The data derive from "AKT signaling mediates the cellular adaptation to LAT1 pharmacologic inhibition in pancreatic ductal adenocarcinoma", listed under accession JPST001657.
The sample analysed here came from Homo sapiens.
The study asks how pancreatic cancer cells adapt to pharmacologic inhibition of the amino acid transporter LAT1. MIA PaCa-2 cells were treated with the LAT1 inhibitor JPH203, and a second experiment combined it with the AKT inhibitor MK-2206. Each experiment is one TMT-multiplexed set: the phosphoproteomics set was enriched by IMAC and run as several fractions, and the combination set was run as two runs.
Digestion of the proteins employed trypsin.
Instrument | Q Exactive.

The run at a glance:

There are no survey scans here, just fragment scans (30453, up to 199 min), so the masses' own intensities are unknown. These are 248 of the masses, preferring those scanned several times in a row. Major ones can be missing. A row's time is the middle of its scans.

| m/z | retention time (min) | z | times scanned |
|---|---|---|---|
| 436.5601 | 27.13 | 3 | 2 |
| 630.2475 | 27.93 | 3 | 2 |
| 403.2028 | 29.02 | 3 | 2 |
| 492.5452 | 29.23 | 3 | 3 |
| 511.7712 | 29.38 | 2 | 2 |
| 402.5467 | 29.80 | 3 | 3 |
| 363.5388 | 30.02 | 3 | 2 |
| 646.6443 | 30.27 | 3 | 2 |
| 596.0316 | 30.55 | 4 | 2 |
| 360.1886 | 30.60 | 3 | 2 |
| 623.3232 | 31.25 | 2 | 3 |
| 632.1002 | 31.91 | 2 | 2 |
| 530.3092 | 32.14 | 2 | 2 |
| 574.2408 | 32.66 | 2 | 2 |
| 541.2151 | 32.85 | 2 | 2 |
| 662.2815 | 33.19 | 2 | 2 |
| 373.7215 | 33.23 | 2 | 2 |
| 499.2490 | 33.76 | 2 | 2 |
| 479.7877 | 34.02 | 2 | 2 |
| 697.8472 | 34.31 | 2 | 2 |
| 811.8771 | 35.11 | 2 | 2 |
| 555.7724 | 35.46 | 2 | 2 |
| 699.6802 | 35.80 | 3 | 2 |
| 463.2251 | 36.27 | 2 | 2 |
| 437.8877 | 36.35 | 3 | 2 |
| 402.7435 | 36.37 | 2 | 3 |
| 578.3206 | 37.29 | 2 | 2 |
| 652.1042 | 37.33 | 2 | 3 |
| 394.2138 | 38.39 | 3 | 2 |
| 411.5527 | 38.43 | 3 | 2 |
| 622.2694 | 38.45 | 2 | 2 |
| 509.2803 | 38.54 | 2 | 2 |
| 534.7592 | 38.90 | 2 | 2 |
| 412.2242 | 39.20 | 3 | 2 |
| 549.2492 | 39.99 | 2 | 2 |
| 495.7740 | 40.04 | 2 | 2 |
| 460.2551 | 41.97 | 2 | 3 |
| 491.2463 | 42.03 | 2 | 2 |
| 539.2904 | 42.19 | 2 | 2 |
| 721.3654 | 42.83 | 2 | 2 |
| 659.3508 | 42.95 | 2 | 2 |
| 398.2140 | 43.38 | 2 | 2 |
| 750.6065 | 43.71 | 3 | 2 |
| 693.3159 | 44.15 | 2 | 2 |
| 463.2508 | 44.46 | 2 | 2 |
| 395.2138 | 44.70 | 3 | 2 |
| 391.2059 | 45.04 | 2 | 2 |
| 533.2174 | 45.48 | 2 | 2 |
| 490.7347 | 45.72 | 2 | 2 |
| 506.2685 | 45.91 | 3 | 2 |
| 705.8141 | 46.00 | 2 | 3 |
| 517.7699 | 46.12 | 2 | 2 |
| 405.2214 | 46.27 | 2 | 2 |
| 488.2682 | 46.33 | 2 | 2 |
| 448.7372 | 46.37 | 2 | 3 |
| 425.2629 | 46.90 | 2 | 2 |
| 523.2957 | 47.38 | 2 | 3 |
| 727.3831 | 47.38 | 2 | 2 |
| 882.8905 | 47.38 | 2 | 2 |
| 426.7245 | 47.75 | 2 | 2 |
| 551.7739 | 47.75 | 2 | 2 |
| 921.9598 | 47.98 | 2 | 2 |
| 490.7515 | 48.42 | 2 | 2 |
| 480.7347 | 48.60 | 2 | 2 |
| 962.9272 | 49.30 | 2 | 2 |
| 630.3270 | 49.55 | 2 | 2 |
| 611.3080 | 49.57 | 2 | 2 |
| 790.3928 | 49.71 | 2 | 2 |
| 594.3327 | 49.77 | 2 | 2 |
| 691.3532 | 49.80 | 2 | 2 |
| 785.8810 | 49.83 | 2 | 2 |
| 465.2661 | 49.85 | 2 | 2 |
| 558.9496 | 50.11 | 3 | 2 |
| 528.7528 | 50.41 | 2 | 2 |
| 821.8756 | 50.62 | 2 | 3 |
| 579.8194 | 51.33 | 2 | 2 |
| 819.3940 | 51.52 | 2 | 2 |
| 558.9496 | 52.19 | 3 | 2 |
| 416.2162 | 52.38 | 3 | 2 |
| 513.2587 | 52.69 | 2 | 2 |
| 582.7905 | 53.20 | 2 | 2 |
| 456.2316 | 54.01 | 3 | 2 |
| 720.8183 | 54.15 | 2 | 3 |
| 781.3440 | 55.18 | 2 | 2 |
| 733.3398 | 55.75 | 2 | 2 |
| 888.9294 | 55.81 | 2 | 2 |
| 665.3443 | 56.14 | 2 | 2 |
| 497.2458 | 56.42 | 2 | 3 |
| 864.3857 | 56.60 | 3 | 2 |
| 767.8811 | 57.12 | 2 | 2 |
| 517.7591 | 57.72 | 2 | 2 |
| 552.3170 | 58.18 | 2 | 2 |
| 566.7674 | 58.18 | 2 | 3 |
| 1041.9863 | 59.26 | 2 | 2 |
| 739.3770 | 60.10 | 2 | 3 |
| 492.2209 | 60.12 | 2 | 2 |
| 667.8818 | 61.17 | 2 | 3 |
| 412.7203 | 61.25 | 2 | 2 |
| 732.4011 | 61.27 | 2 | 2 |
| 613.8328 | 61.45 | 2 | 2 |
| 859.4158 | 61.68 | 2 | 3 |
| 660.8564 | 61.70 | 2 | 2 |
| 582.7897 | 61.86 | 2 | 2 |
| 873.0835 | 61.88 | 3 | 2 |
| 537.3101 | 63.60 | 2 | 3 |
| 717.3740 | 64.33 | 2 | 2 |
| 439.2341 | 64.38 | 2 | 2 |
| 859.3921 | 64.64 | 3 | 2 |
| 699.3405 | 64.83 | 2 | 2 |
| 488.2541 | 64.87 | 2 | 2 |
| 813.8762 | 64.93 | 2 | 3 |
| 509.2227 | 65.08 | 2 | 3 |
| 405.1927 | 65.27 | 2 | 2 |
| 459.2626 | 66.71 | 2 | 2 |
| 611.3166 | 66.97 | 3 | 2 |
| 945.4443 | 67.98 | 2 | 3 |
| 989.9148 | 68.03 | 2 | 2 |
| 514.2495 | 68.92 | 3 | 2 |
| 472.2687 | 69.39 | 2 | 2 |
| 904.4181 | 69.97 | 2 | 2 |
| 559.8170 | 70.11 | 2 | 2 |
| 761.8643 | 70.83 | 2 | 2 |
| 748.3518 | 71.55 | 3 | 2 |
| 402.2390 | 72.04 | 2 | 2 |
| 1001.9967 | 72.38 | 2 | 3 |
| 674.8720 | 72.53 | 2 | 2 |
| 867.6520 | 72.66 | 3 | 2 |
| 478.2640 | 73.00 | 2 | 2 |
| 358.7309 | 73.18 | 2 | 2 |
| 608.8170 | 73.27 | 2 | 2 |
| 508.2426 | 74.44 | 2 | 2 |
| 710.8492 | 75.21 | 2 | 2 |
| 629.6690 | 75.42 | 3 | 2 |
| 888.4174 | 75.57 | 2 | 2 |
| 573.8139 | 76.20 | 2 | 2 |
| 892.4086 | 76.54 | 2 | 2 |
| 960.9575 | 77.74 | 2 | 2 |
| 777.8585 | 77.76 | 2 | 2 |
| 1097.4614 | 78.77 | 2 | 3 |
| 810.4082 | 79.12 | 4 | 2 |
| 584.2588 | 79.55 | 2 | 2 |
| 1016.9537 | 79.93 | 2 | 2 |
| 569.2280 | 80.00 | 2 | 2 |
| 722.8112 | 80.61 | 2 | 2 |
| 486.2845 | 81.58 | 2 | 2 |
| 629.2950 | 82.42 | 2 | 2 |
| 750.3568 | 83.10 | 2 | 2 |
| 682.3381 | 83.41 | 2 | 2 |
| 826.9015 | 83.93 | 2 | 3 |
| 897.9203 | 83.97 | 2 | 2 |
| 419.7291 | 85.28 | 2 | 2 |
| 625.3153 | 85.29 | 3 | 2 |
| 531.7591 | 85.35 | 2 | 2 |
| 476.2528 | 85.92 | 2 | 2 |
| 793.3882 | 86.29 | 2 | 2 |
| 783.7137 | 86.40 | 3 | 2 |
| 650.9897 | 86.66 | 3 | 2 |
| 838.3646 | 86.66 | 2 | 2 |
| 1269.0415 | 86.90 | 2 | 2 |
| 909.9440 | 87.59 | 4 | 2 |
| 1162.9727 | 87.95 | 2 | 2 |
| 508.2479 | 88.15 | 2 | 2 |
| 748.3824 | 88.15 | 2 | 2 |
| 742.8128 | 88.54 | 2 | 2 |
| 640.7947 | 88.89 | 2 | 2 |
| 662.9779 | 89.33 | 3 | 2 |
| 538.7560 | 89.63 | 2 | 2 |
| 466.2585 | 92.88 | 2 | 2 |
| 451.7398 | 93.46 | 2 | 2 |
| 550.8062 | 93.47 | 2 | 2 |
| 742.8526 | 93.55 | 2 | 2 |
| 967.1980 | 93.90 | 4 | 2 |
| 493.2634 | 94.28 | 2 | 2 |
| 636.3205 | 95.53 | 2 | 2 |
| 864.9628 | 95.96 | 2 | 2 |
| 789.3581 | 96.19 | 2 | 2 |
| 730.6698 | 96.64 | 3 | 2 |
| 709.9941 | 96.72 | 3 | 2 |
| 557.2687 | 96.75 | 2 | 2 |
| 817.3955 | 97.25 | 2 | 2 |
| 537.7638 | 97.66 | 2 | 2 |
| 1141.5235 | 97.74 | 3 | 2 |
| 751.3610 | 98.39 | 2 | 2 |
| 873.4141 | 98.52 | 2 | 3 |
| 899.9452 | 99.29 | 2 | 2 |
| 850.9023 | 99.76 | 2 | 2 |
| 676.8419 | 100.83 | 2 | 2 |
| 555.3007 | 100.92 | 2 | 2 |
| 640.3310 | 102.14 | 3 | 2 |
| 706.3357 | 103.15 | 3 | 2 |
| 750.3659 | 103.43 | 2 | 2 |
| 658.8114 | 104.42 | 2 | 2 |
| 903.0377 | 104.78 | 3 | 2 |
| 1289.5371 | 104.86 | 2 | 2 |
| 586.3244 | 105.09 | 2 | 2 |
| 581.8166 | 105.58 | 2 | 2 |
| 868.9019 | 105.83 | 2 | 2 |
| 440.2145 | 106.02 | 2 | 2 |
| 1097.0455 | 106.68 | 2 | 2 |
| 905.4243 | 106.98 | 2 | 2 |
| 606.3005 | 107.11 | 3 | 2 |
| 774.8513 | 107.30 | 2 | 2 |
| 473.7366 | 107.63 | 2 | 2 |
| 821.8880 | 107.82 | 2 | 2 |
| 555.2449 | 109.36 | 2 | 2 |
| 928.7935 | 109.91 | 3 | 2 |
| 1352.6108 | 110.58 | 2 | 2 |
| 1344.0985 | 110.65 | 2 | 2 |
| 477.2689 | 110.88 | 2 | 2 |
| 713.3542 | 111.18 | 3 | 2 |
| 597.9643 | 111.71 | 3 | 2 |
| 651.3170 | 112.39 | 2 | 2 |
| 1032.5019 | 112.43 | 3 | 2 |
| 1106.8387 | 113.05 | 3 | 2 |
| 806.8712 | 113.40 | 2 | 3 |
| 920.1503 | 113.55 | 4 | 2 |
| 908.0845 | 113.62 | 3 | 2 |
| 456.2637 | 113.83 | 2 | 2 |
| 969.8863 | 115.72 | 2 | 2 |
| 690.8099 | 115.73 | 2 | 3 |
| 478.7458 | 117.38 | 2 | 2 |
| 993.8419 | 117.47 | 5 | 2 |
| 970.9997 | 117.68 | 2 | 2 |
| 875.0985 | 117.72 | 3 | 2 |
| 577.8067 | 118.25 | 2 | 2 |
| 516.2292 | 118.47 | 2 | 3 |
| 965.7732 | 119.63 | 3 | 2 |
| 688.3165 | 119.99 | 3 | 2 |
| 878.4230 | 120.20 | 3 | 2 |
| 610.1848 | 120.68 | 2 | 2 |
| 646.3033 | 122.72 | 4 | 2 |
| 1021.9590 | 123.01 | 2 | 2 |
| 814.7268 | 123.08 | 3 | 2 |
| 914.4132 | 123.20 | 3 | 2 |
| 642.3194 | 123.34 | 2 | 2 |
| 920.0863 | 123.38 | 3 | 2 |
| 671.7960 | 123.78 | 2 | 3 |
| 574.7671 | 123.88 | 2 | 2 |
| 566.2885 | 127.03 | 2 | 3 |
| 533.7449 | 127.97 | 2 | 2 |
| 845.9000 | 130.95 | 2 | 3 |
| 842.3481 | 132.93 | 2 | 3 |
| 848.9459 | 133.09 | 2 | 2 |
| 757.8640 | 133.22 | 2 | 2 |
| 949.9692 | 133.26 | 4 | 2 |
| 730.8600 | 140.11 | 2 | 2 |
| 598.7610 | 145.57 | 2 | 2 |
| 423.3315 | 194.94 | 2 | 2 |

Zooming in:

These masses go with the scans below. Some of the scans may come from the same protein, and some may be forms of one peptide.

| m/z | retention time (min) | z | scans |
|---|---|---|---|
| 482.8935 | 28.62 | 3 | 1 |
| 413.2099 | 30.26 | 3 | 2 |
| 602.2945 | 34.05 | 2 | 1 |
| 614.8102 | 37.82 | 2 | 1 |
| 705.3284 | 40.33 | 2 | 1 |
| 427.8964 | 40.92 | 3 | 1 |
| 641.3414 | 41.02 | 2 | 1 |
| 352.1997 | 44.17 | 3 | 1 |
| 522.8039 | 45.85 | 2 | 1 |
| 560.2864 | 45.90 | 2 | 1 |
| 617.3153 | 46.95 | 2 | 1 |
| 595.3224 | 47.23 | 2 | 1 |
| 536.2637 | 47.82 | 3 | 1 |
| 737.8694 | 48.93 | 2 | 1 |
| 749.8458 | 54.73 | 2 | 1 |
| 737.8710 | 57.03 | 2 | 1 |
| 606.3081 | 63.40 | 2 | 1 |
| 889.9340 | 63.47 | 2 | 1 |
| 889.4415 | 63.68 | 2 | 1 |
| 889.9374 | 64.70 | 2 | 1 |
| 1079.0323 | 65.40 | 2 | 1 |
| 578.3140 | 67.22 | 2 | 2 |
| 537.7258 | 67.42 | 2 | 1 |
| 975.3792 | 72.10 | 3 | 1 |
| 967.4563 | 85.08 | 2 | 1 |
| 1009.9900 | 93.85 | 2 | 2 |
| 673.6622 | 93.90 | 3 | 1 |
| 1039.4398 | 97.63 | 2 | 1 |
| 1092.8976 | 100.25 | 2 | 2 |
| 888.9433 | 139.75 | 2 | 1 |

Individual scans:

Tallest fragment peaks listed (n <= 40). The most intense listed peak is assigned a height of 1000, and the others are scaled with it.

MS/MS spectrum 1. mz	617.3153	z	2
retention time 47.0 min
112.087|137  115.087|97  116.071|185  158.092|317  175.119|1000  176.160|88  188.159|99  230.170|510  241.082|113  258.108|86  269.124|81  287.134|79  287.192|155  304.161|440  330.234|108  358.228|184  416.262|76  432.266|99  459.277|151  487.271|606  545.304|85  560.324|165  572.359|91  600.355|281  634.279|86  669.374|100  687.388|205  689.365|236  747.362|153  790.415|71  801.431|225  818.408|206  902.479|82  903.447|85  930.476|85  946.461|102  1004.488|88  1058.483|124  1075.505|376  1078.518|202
Labelled peaks:
112.09 imm. R-NH3
158.09 y1-NH3
175.12 y1
230.17 whole tag
287.13 y2-NH3
287.19 b1
304.16 y2
330.23 a2
358.23 b2
459.28 a3
487.27 b3
572.36 a4
600.36 b4
634.28 y5
669.37 b5-H2O
687.39 b5
747.36 y6
801.43 b6
902.48 a7
930.48 b7
Possible identities:
1. [TMT6plex]-GAELSNEER: near certain

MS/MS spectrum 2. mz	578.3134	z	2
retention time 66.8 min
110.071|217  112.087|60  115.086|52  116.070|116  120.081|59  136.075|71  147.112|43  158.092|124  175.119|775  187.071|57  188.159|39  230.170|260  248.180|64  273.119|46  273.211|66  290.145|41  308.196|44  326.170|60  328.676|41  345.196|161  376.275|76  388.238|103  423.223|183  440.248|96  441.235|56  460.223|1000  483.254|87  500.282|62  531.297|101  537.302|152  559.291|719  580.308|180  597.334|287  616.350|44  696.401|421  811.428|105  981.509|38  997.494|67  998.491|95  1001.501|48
Labelled peaks:
112.09 imm. R-NH3
158.09 y1-NH3
175.12 y1
230.17 whole tag
273.12 y2-NH3
290.15 y2
308.20 internal-PPL
326.17 internal-PLD
345.20 b1
423.22 internal-PPLD
460.22 b2
483.25 y4-NH3
500.28 y4
531.30 a3
559.29 b3
580.31 y5-NH3
597.33 y5
696.40 y6
811.43 y7
981.51 b7
Possible identities:
1. [TMT6plex]-DDVPPLDR: near certain

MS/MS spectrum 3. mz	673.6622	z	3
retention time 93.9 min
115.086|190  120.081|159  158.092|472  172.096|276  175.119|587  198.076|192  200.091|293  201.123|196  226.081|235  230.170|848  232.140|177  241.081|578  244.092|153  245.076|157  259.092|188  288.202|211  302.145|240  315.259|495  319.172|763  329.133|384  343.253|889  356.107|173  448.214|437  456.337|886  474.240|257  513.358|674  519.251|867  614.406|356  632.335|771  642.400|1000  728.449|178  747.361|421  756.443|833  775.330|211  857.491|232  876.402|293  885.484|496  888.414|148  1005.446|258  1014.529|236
Labelled peaks:
158.09 y1-NH3
175.12 y1
226.08 internal-EN-H2O
230.17 whole tag
232.14 y2
241.08 internal-EE-H2O
244.09 internal-EN
245.08 internal-ED
259.09 internal-EE
302.15 y3-NH3
315.26 a1
319.17 y3
343.25 b1
448.21 y4
456.34 b2
513.36 b3
519.25 y5
614.41 a4
632.34 y6
642.40 b4
728.45 a5
747.36 y7
756.44 b5
857.49 a6
876.40 y8
885.48 b6
1005.45 y9
1014.53 b7
Possible identities:
1. [TMT6plex]-ILGENEEEEDLAESGR: near certain

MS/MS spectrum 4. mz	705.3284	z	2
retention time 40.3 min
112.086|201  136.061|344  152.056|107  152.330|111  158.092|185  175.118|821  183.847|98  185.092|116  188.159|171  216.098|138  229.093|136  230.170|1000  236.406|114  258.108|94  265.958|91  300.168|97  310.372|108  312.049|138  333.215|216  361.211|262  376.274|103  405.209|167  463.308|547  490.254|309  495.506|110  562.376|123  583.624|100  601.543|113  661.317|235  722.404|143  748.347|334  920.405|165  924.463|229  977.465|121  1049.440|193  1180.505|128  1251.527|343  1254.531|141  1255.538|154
Labelled peaks:
112.09 imm. R-NH3
158.09 y1-NH3
175.12 y1
230.17 whole tag
333.22 a1
361.21 b1
405.21 y3
490.25 b2
661.32 b4
748.35 b5
920.41 y8
1049.44 y9
Possible identities:
1. [TMT6plex]-MEGNSQETER: likely

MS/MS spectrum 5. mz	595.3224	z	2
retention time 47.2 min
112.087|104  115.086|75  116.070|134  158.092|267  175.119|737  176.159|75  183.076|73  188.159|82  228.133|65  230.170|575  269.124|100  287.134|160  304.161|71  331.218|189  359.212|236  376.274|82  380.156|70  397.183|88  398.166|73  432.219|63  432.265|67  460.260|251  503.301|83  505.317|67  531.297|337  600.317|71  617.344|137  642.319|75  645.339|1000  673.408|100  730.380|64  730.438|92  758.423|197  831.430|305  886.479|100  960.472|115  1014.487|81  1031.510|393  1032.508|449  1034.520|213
Labelled peaks:
112.09 imm. R-NH3
158.09 y1-NH3
175.12 y1
228.13 internal-NL
230.17 whole tag
287.13 y2-NH3
304.16 y2
331.22 a1
359.21 b1
432.22 y3
432.27 a2
460.26 b2
503.30 a3
531.30 b3
617.34 a4
642.32 y5-NH3
645.34 b4
730.38 y6
758.42 b5
831.43 y7
886.48 b6
Possible identities:
1. [TMT6plex]-ETANLQER: near certain

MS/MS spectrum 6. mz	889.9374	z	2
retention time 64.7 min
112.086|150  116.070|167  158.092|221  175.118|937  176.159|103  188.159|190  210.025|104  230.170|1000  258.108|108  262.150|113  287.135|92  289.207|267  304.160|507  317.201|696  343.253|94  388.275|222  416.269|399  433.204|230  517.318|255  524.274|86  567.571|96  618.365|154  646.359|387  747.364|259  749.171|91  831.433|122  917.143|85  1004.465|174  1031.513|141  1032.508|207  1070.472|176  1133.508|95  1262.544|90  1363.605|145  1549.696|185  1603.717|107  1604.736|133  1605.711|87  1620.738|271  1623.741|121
Against scan 1, this peptide measures about 545.24 Da heavier. Recurring here: scan 1's y1, y2 and y6. Shifted by that mass: scan 1's b3 to 1032.51 (b8 here).
Labelled peaks:
112.09 imm. R-NH3
158.09 y1-NH3
175.12 y1
230.17 whole tag
258.11 internal-Q[Deamidated]GA
287.14 y2-NH3
289.21 a1
304.16 y2
317.20 b1
388.28 a2
416.27 b2
433.20 y3
517.32 b3
618.37 a4
646.36 b4
747.36 y6
1004.47 y9
1032.51 b8
1133.51 y10
1262.54 y11
1363.61 y12
1604.74 b13
Possible identities:
1. [TMT6plex]-SVTEQ[Deamidated]GAELSNEER: likely
2. [TMT6plex]-SVTEQGAELSN[Deamidated]EER: long shot
The doubt is over which residue is modified.

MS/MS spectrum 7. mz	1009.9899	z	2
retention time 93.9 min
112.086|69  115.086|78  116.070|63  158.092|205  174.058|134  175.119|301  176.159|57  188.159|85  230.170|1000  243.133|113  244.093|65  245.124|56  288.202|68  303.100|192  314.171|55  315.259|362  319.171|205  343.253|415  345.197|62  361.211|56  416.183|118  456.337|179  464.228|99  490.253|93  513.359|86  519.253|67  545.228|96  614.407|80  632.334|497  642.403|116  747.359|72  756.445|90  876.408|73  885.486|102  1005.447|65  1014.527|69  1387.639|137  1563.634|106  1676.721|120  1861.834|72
Same neutral mass as scan 3, in a different charge state and at about the same time. The peaks in common include that scan's b7, y1, y3, y5, y6, y7, y8 and y9.
Labelled peaks:
112.09 imm. R-NH3
158.09 y1-NH3
175.12 y1
230.17 whole tag
244.09 internal-EN
314.17 internal-LAE
315.26 a1
319.17 y3
343.25 b1
456.34 b2
513.36 b3
519.25 y5
614.41 a4
632.33 y6
642.40 b4
747.36 y7
756.45 b5
876.41 y8
885.49 b6
1005.45 y9
1014.53 b7
1387.64 b10
1563.63 y14
1676.72 y15
Possible identities:
1. [TMT6plex]-ILGENEEEEDLAESGR: near certain

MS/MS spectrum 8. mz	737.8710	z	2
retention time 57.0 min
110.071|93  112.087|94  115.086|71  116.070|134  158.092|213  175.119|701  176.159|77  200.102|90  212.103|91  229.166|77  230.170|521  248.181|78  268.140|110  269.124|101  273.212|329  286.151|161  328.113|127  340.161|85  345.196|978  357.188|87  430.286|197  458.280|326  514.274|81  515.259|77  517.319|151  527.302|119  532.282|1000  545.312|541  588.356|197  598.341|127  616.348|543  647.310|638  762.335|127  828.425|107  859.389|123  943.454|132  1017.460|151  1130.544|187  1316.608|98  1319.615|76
Labelled peaks:
112.09 imm. R-NH3
158.09 y1-NH3
175.12 y1
200.10 internal-AQ
230.17 whole tag
286.15 y2-NH3
328.11 internal-PN[Deamidated]D
345.20 b1
357.19 y3-NH3
430.29 a2
458.28 b2
514.27 y5-H2O
515.26 y5-NH3
517.32 a3
527.30 b3-H2O
532.28 y5
545.31 b3
588.36 a4
598.34 b4-H2O
616.35 b4
647.31 y6
762.34 y7
828.43 b6
859.39 y8
943.45 b7
1017.46 y10
1130.54 y11
Possible identities:
1. [TMT6plex]-DISAPN[Deamidated]DGTAQR: near certain

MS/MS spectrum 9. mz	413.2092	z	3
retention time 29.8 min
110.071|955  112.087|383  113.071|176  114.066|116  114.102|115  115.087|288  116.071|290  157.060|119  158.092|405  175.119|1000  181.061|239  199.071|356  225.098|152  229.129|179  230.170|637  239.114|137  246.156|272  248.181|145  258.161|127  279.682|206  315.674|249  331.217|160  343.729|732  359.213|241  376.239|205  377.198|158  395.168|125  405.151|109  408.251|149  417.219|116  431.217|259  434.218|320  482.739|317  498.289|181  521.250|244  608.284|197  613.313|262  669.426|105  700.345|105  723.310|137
Labelled peaks:
112.09 imm. R-NH3
158.09 y1-NH3
175.12 y1
229.13 y2-NH3
230.17 whole tag
246.16 y2
258.16 b2++
315.67 b3++
331.22 a1
359.21 b1
377.20 y3
431.22 b6++
434.22 y4
498.29 b2-NH3
521.25 y5
608.28 y6
613.31 b3-NH3
700.35 b4-NH3
723.31 y7
Possible identities:
1. [TMT6plex]-ERN[Deamidated]SSGMAR: near certain

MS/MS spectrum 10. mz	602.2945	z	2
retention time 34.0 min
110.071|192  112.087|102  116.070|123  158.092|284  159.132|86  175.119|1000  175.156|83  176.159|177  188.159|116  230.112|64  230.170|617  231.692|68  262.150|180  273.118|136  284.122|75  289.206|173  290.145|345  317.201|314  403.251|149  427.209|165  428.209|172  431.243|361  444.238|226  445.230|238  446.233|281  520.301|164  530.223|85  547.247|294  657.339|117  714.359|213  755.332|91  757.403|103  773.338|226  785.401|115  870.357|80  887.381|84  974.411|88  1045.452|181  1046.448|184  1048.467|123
Labelled peaks:
112.09 imm. R-NH3
158.09 y1-NH3
175.12 y1
230.17 whole tag
273.12 y2-NH3
284.12 internal-PEG
289.21 a1
290.15 y2
317.20 b1
403.25 a2
431.24 b2
530.22 y5-NH3
547.25 y5
657.34 b4
714.36 b5
755.33 y7-H2O
757.40 a6
773.34 y7
785.40 b6
870.36 y8-NH3
887.38 y8
Possible identities:
1. [TMT6plex]-SNPEGAEDR: near certain

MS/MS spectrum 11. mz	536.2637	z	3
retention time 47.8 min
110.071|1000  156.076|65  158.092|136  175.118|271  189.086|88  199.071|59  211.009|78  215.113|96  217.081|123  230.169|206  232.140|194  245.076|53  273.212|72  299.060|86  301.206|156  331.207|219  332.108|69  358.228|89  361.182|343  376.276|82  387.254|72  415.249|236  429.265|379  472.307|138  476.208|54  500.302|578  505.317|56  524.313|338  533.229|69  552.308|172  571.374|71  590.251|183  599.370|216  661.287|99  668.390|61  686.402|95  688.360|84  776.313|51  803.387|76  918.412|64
Labelled peaks:
110.07 imm. H
158.09 y1-NH3
175.12 y1
215.11 y2-NH3
217.08 internal-ED-CO
230.17 whole tag
232.14 y2
245.08 internal-ED
273.21 a1
301.21 b1
331.21 y3
358.23 b2
387.25 a3
415.25 b3
524.31 a4
552.31 b4
688.36 y6
803.39 y7
918.41 y8
Possible identities:
1. [TMT6plex]-AGGHHN[Deamidated]DLEDVGR: near certain

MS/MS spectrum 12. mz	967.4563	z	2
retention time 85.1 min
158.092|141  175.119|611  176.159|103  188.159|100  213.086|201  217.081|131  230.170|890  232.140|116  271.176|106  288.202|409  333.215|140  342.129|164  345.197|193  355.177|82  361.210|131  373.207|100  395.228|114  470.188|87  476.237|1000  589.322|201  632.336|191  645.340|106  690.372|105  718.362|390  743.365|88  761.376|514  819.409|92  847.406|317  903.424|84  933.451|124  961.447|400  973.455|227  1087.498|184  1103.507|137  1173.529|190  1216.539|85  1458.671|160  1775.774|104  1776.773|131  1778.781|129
Labelled peaks:
158.09 y1-NH3
175.12 y1
213.09 internal-PD
217.08 internal-SE
230.17 whole tag
271.18 y2-NH3
288.20 y2
333.22 a1
342.13 internal-PDE
361.21 b1
470.19 internal-EENP
476.24 b2
589.32 b3
632.34 y5
690.37 a4
718.36 b4
743.37 y6-H2O
761.38 y6
819.41 a5
847.41 b5
933.45 a6
961.45 b6
973.46 y8
1087.50 y9
1173.53 b8
1216.54 y10
1458.67 y12
Possible identities:
1. [TMT6plex]-MDLEENPDEQSEIR: near certain

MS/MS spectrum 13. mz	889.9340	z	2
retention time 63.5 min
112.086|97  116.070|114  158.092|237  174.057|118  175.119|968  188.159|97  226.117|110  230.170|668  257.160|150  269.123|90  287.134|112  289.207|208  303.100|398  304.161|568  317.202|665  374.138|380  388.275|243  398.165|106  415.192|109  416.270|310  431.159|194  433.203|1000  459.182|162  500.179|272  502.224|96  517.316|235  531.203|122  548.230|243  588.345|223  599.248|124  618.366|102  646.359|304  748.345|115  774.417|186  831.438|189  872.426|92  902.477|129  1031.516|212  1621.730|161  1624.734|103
Labelled peaks:
112.09 imm. R-NH3
158.09 y1-NH3
175.12 y1
230.17 whole tag
287.13 y2-NH3
289.21 a1
304.16 y2
317.20 b1
388.28 a2
415.19 y3-H2O
416.27 b2
433.20 y3
517.32 b3
531.20 y4-NH3
548.23 y4
618.37 a4
646.36 b4
748.35 y6
774.42 b5
831.44 b6
902.48 b7
1031.52 b8
Possible identities:
1. [TMT6plex]-SVTEQGAELSN[Deamidated]EER: near certain

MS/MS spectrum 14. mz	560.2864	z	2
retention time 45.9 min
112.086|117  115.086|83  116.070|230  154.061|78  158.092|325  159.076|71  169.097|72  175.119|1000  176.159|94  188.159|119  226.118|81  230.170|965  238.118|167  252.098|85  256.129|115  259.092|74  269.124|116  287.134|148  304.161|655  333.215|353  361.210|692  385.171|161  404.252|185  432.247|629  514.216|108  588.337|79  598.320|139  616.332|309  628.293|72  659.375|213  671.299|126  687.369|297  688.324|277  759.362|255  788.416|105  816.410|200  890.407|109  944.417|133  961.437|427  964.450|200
Labelled peaks:
112.09 imm. R-NH3
158.09 y1-NH3
159.08 internal-SA
169.10 internal-AP
175.12 y1
230.17 whole tag
238.12 internal-APS-H2O
256.13 internal-APS
259.09 internal-EE
287.13 y2-NH3
304.16 y2
333.22 a1
361.21 b1
385.17 internal-PSAE
404.25 a2
432.25 b2
514.22 internal-PSAEE
588.34 a4
598.32 b4-H2O
616.33 b4
659.38 a5
671.30 y6-NH3
687.37 b5
688.32 y6
759.36 y7
788.42 a6
816.41 b6
Possible identities:
1. [TMT6plex]-MAPSAEER: near certain

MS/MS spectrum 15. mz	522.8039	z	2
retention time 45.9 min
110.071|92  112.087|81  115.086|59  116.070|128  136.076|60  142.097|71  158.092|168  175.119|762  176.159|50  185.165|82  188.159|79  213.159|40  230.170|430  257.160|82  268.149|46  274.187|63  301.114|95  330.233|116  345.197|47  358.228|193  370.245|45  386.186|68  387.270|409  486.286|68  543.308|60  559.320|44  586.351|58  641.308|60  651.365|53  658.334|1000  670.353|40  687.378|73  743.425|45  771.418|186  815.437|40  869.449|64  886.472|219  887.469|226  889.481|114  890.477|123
Labelled peaks:
112.09 imm. R-NH3
158.09 y1-NH3
175.12 y1
185.17 internal-LV-CO
213.16 internal-LV
230.17 whole tag
257.16 y2-NH3
274.19 y2
301.11 internal-QGD
330.23 a1
358.23 b1
370.25 y3-NH3
387.27 y3
486.29 b2
543.31 b3
559.32 y5
641.31 b4-NH3
658.33 b4
670.35 y6-NH3
687.38 y6
743.43 a5
771.42 b5
Possible identities:
1. [TMT6plex]-QQGDLVR: near certain

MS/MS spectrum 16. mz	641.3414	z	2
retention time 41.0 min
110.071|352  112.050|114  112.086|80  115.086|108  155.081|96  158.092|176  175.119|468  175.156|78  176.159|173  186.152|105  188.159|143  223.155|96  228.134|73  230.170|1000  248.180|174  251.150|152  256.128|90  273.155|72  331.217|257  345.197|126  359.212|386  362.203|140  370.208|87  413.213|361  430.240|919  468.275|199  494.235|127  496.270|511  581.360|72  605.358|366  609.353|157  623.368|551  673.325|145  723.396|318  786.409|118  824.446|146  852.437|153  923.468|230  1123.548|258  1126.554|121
Labelled peaks:
110.07 imm. H
112.09 imm. R-NH3
155.08 internal-PG
158.09 y1-NH3
175.12 y1
223.16 internal-HL-CO
228.13 internal-LN
230.17 whole tag
251.15 internal-HL
256.13 internal-PGT
331.22 a1
359.21 b1
362.20 b4++
413.21 y4-NH3
430.24 y4
468.28 a2
494.24 internal-HLNE
496.27 b2
581.36 a3
609.35 b3
673.33 y6
723.40 b4
786.41 y7
824.45 a5
852.44 b5
923.47 y8
Possible identities:
1. [TMT6plex]-EHLNEPGTR: near certain

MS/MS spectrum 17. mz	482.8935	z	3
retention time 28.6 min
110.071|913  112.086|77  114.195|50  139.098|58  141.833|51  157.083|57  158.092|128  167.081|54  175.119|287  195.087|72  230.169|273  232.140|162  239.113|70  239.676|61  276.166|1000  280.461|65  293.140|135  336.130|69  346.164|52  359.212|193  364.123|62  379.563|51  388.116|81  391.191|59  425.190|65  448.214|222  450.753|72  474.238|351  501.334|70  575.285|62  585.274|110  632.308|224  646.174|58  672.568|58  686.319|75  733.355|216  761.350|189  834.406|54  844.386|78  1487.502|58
Labelled peaks:
110.07 imm. H
112.09 imm. R-NH3
158.09 y1-NH3
175.12 y1
195.09 internal-HG
230.17 whole tag
239.11 internal-TH
276.17 y2
293.14 y5++
359.21 b1
391.19 y3
448.21 y4
474.24 b2
575.29 b3
585.27 y5
632.31 b4
686.32 y6
733.36 a5
761.35 b5
844.39 b6-H2O
Possible identities:
1. [TMT6plex]-EDTGETHGDTR: near certain

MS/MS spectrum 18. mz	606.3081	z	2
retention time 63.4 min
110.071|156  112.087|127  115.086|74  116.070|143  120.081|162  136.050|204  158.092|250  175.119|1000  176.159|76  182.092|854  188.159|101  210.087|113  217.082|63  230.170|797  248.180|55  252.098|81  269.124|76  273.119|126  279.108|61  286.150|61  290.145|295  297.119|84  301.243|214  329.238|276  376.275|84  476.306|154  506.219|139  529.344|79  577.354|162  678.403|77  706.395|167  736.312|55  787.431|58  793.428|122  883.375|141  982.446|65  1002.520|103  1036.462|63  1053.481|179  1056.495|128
Labelled peaks:
112.09 imm. R-NH3
120.08 imm. F
158.09 y1-NH3
175.12 y1
217.08 internal-ES
230.17 whole tag
273.12 y2-NH3
290.15 y2
301.24 a1
329.24 b1
476.31 b2
506.22 y4
577.35 b3
678.40 a4
706.40 b4
736.31 y6
793.43 b5
883.38 y7
Possible identities:
1. [TMT6plex]-VFTESEDR: near certain

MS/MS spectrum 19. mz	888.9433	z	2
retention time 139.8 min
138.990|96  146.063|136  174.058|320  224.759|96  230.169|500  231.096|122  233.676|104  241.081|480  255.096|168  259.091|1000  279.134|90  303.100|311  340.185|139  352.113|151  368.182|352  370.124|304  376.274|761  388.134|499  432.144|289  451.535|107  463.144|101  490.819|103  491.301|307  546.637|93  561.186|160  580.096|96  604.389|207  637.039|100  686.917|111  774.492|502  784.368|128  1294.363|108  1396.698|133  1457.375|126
Labelled peaks:
146.06 a1
174.06 b1
230.17 whole tag
303.10 b2
370.12 internal-EEE-H2O
376.27 y1
388.13 internal-EEE
432.14 b3
491.30 y2
561.19 b4
604.39 y3
774.49 y5
Possible identities:
1. [Acetyl]-MEEEEEAIGLLDK[TMT6plex]: near certain

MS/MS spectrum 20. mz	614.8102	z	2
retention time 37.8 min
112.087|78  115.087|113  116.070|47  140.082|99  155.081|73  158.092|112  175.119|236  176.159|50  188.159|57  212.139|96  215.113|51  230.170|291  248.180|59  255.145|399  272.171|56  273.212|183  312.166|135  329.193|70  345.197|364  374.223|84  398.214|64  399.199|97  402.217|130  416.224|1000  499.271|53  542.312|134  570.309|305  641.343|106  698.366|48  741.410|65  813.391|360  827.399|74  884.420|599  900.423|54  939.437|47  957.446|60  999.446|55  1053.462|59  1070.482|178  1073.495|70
Labelled peaks:
112.09 imm. R-NH3
155.08 internal-GP
158.09 y1-NH3
175.12 y1
230.17 whole tag
255.15 y2-NH3
272.17 y2
312.17 y3-NH3
329.19 y3
345.20 b1
374.22 a2
398.21 y4-H2O
399.20 y4-NH3
402.22 b2
416.22 y4
499.27 b3
542.31 a4
570.31 b4
641.34 b5
698.37 b6
813.39 b7
827.40 y9
884.42 y10
900.42 b8
939.44 b9-H2O
957.45 b9
Possible identities:
1. [TMT6plex]-DGPAAGDSGPR: near certain

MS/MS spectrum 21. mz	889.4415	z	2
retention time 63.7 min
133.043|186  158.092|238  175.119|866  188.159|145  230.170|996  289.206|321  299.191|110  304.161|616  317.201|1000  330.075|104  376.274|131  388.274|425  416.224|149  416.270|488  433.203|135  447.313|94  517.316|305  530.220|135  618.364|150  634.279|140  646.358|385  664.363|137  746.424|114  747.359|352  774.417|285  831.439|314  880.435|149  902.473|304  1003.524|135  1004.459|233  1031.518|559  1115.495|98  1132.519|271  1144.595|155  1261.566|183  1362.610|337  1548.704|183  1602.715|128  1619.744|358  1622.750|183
Compared with scan 13, this peptide measures about 0.98 Da lighter. Recurring here: scan 13's b4, b5, b6, b7, b8, y1, y2 and y3. Shifted by that mass: scan 13's y6 to 747.36.
Labelled peaks:
158.09 y1-NH3
175.12 y1
230.17 whole tag
289.21 a1
304.16 y2
317.20 b1
388.27 a2
416.27 b2
433.20 y3
517.32 b3
530.22 y4-NH3
618.36 a4
634.28 y5
646.36 b4
746.42 a5
747.36 y6
774.42 b5
831.44 b6
880.44 parent-H2O++
902.47 b7
1003.52 a8
1004.46 y9
1031.52 b8
1115.50 y10-NH3
1132.52 y10
1144.60 b9
1261.57 y11
1362.61 y12
Possible identities:
1. [TMT6plex]-SVTEQGAELSNEER: near certain

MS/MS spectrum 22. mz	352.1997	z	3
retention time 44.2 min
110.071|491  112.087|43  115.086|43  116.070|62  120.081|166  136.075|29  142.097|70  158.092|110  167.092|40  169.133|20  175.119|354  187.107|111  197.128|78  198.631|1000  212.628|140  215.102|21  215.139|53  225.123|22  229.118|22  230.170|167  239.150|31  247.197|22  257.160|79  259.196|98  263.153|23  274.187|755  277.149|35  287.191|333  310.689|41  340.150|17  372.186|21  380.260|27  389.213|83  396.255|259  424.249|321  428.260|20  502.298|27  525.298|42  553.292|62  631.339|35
Labelled peaks:
110.07 imm. H
112.09 imm. R-NH3
158.09 y1-NH3
175.12 y1
187.11 internal-DV-CO
212.63 b2++
215.10 internal-DV
229.12 internal-LD
230.17 whole tag
257.16 y2-NH3
259.20 a1
274.19 y2
277.15 b3++
287.19 b1
372.19 y3-NH3
389.21 y3
396.26 a2
424.25 b2
502.30 y4
525.30 a3
553.29 b3
631.34 y5
Possible identities:
1. [TMT6plex]-GHELDVR: near certain

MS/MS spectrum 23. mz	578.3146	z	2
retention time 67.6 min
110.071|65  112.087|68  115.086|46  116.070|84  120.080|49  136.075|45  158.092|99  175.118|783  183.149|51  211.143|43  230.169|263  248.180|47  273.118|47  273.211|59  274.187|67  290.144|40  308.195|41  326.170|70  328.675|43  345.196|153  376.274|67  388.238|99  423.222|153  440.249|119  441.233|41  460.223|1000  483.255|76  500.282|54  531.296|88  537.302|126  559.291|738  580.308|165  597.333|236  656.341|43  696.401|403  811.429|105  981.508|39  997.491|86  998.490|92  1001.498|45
Same precursor as scan 2. Recurring here: scan 2's b3, b7, y1, y2, y4, y5, y6 and y7.
Labelled peaks:
112.09 imm. R-NH3
158.09 y1-NH3
175.12 y1
183.15 internal-PL-CO
211.14 internal-PL
230.17 whole tag
273.12 y2-NH3
290.14 y2
308.20 internal-PPL
326.17 internal-PLD
345.20 b1
423.22 internal-PPLD
460.22 b2
483.26 y4-NH3
500.28 y4
531.30 a3
559.29 b3
580.31 y5-NH3
597.33 y5
656.34 b4
696.40 y6
811.43 y7
981.51 b7
Possible identities:
1. [TMT6plex]-DDVPPLDR: near certain

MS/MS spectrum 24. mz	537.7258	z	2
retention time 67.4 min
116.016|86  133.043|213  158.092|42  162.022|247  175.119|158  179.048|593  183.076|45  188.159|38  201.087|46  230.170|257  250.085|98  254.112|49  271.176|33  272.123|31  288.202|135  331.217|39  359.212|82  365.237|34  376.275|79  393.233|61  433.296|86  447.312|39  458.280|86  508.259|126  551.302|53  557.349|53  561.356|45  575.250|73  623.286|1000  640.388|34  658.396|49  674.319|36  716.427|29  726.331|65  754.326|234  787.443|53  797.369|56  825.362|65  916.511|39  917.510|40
Labelled peaks:
133.04 imm. C(cam)
179.05 y1
230.17 whole tag
250.09 y2
365.24 a1
393.23 b1
508.26 b2
623.29 b3
726.33 a4
754.33 b4
797.37 a5
825.36 b5
Possible identities:
1. [TMT6plex]-YDDMAAC[Carbamidomethyl]: near certain

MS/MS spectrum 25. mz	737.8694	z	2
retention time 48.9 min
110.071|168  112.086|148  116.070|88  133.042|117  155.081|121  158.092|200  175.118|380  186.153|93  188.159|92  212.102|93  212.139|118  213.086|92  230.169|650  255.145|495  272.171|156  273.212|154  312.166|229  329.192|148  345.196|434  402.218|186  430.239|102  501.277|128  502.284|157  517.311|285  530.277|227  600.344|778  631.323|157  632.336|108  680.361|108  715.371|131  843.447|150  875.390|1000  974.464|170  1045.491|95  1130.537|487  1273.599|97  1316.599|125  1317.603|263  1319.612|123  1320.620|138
Labelled peaks:
112.09 imm. R-NH3
155.08 internal-GP
158.09 y1-NH3
175.12 y1
230.17 whole tag
255.15 y2-NH3
272.17 y2
312.17 y3-NH3
329.19 y3
345.20 b1
402.22 b2
430.24 y4
501.28 y5
502.28 a3
530.28 b3
600.34 y6
631.32 b4
715.37 y7
875.39 b6
974.46 b7
1045.49 b8
1130.54 y11
Possible identities:
1. [TMT6plex]-N[Deamidated]GQTEDVATGPR: near certain

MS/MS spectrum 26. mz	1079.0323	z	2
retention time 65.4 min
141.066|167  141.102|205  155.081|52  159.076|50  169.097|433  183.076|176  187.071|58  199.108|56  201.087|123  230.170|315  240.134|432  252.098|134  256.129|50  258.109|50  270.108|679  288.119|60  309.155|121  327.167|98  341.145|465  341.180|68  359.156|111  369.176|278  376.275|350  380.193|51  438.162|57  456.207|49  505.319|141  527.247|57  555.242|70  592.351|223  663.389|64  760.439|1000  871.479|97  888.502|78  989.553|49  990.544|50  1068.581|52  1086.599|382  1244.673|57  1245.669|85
Labelled peaks:
141.07 internal-AS-H2O
141.10 internal-AP-CO
159.08 internal-AS
169.10 internal-AP
183.08 b2-H2O
187.07 internal-EG
199.11 internal-TP
201.09 b2
230.17 whole tag
240.13 internal-APA
256.13 internal-SAP
258.11 internal-AEG
270.11 b3-H2O
288.12 b3
309.16 internal-PTQ-H2O
327.17 internal-PTQ
341.15 b4-H2O
359.16 b4
369.18 internal-PAAE
376.28 y1
456.21 b5
505.32 y2
527.25 b6
555.24 internal-PAAEGE
592.35 y3
663.39 y4
760.44 y5
871.48 y6-NH3
888.50 y6
989.55 y7
1068.58 y8-H2O
1086.60 y8
1244.67 y10
1245.67 y10 isotope
Possible identities:
1. [Acetyl]-SASAPAAEGEGTPTQPASEK[TMT6plex]: near certain

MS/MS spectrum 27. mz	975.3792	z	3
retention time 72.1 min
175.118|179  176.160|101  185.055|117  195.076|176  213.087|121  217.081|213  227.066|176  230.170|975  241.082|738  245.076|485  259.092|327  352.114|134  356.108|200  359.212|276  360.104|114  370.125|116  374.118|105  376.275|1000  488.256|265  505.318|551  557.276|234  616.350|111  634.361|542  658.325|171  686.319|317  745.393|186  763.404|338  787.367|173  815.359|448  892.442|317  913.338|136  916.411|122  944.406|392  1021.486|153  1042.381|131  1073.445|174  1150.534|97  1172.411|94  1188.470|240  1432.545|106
Labelled peaks:
217.08 internal-ED-CO
227.07 internal-ED-H2O
230.17 whole tag
241.08 internal-EE-H2O
245.08 internal-ED
259.09 internal-EE
356.11 internal-EED-H2O
359.21 b1
360.10 internal-DED
374.12 internal-EED
376.28 y1
488.26 b2
505.32 y2
557.28 b3-H3PO4
616.35 y3-H2O
634.36 y3
686.32 b4-H3PO4
745.39 y4-H2O
763.40 y4
815.36 b5-H3PO4
892.44 y5
913.34 b5
944.41 b6-H3PO4
1021.49 y6
1042.38 b6
1073.45 b7-H3PO4
1150.53 y7
1188.47 b8-H3PO4
1432.55 b10-H3PO4
Possible identities:
1. [TMT6plex]-EES[Phospho]EEEEDEDDEEEEEEEK[TMT6plex]: near certain

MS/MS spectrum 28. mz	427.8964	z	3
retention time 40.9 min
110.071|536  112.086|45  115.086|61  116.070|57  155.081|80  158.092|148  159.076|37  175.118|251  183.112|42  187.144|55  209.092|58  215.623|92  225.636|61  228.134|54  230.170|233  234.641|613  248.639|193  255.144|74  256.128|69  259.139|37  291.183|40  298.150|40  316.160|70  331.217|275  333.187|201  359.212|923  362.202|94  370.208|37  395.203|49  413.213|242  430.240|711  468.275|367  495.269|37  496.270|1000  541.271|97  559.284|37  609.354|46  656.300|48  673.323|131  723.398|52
Same neutral mass as scan 16, at another charge and at about the same time. Recurring here: scan 16's b1, b2, b3, b4, b4++, y1, y4 and y6.
Labelled peaks:
110.07 imm. H
112.09 imm. R-NH3
155.08 internal-PG
158.09 y1-NH3
159.08 internal-GT
175.12 y1
215.62 y4++
228.13 internal-LN
230.17 whole tag
248.64 b2++
256.13 internal-PGT
259.14 y2-NH3
316.16 y3-NH3
331.22 a1
333.19 y3
359.21 b1
362.20 b4++
413.21 y4-NH3
430.24 y4
468.28 a2
496.27 b2
541.27 y5-H2O
559.28 y5
609.35 b3
656.30 y6-NH3
673.32 y6
723.40 b4
Possible identities:
1. [TMT6plex]-EHLNEPGTR: near certain

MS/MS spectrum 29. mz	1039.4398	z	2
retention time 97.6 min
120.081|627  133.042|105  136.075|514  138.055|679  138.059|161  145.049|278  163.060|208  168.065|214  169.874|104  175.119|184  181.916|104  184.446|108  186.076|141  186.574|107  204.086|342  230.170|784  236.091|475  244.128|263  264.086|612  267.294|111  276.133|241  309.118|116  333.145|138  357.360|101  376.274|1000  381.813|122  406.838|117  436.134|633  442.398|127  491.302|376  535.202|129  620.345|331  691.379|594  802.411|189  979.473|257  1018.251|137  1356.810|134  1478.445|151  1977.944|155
Labelled peaks: none made
Possible identities: unidentified

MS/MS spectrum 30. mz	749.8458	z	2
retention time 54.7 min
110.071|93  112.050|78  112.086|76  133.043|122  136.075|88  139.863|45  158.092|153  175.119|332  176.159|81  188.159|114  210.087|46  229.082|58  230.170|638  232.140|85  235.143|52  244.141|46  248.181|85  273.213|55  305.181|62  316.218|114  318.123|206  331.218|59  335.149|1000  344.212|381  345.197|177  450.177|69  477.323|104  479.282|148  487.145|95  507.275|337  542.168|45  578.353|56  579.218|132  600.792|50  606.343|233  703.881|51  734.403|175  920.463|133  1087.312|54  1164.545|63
Labelled peaks:
112.09 imm. R-NH3
133.04 imm. C(cam)
136.08 imm. Y
158.09 y1-NH3
175.12 y1
230.17 whole tag
316.22 a1
318.12 y2-NH3
335.15 y2
344.21 b1
450.18 y3
479.28 a2
507.28 b2
578.35 a3
579.22 y4
606.34 b3
734.40 b4
920.46 b6
1164.55 b8
Possible identities:
1. [TMT6plex]-NYVQADEDC[Carbamidomethyl]R: near certain

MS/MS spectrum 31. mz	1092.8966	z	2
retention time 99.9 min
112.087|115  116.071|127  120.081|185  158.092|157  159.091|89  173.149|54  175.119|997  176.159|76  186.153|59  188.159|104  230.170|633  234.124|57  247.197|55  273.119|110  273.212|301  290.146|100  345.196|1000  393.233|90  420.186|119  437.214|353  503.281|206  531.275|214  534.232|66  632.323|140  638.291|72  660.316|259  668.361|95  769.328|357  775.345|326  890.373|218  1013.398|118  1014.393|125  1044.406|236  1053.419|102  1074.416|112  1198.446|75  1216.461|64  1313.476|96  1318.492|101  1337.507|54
Labelled peaks:
112.09 imm. R-NH3
120.08 imm. F
158.09 y1-NH3
159.09 imm. W
175.12 y1
230.17 whole tag
273.12 y2-NH3
290.15 y2
345.20 b1
420.19 y3-NH3
437.21 y3
503.28 a2
531.28 b2
534.23 y4-NH3
632.32 a3
638.29 y5
660.32 b3
769.33 y6
775.35 b4
890.37 b5
1013.40 y8
1014.39 y8 isotope
1074.42 b7-H3PO4
1318.49 b9-H3PO4
Possible identities:
1. [TMT6plex]-DWEDDS[Phospho]DEDMSNFDR: near certain

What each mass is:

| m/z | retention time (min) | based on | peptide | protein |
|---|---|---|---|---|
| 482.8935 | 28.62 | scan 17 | [TMT6plex]-EDTGETHGDTR | SRFBP1 |
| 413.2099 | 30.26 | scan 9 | [TMT6plex]-ERN[Deamidated]SSGMAR | DEK |
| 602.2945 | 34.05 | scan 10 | [TMT6plex]-SNPEGAEDR | BABAM1 |
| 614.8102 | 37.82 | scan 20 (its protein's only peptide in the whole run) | [TMT6plex]-DGPAAGDSGPR | CTU2 (rests on one peptide) |
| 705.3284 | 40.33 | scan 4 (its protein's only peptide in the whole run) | [TMT6plex]-MEGNSQETER (uncertain) | SNAPC1, if the peptide is right (rests on one peptide) |
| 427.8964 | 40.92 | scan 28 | [TMT6plex]-EHLNEPGTR | PLAA |
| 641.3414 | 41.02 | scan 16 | [TMT6plex]-EHLNEPGTR | PLAA |
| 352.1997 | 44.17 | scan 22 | [TMT6plex]-GHELDVR | PLAA |
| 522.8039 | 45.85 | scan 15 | [TMT6plex]-QQGDLVR | GARS1 |
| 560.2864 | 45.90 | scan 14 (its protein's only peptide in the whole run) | [TMT6plex]-MAPSAEER | ACOT9 (rests on one peptide) |
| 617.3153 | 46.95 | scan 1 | [TMT6plex]-GAELSNEER | YWHAZ (or a close relative) |
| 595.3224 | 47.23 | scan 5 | [TMT6plex]-ETANLQER | BOD1L1 |
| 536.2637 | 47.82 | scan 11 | [TMT6plex]-AGGHHN[Deamidated]DLEDVGR | AARS2 |
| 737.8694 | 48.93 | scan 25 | [TMT6plex]-N[Deamidated]GQTEDVATGPR | BOD1L1 |
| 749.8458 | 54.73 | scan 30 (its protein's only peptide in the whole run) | [TMT6plex]-NYVQADEDC[Carbamidomethyl]R | HELZ (rests on one peptide) |
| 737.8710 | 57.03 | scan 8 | [TMT6plex]-DISAPN[Deamidated]DGTAQR | TDP1 |
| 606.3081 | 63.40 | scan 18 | [TMT6plex]-VFTESEDR | PLAA |
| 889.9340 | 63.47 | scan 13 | [TMT6plex]-SVTEQGAELSN[Deamidated]EER | YWHAZ |
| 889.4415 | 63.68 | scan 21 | [TMT6plex]-SVTEQGAELSNEER | YWHAZ |
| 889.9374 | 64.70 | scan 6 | [TMT6plex]-SVTEQ[Deamidated]GAELSNEER (site uncertain) | YWHAZ |
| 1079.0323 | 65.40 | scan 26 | [Acetyl]-SASAPAAEGEGTPTQPASEK[TMT6plex] | DEK |
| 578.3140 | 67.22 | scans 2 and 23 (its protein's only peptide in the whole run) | [TMT6plex]-DDVPPLDR | CLCN5 (rests on one peptide) |
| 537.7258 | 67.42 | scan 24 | [TMT6plex]-YDDMAAC[Carbamidomethyl] | YWHAZ |
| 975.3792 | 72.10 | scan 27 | [TMT6plex]-EES[Phospho]EEEEDEDDEEEEEEEK[TMT6plex] | DEK |
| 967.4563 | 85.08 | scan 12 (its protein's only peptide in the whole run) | [TMT6plex]-MDLEENPDEQSEIR | ZBTB1 (rests on one peptide) |
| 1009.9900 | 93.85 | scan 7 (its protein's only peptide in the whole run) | [TMT6plex]-ILGENEEEEDLAESGR | RBM19 (rests on one peptide) |
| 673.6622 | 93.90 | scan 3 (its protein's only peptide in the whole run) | [TMT6plex]-ILGENEEEEDLAESGR | RBM19 (rests on one peptide) |
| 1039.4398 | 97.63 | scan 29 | unknown | - |
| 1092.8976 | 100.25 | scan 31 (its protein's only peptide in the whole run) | [TMT6plex]-DWEDDS[Phospho]DEDMSNFDR | PTGES3 (rests on one peptide) |
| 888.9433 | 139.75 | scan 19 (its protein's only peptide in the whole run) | [Acetyl]-MEEEEEAIGLLDK[TMT6plex] | ABR (rests on one peptide) |

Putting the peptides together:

- Scans 1, 6, 13, 21 and 24: 3 peptides of 14-3-3 protein zeta/delta (YWHAZ, P63104). These scans cover residues 19-25 and 28-41 of its 245 residues. 1 of the peptides could also come from a close relative.
- Scans 5 and 25: 2 peptides of Biorientation of chromosomes in cell division protein 1-like 1 (BOD1L1, Q8NFC6). These scans cover residues 1499-1510 and 2922-2929 of its 3051 residues.
- Scans 9, 26 and 27: 3 peptides of Protein DEK (DEK, P35659). These scans cover residues 2-21, 30-48 and 207-215 of its 375 residues.
- Scans 16, 18, 22 and 28: 3 peptides of Phospholipase A-2-activating protein (PLAA, Q9Y263). These scans cover residues 16-22, 296-303 and 341-349 of its 795 residues.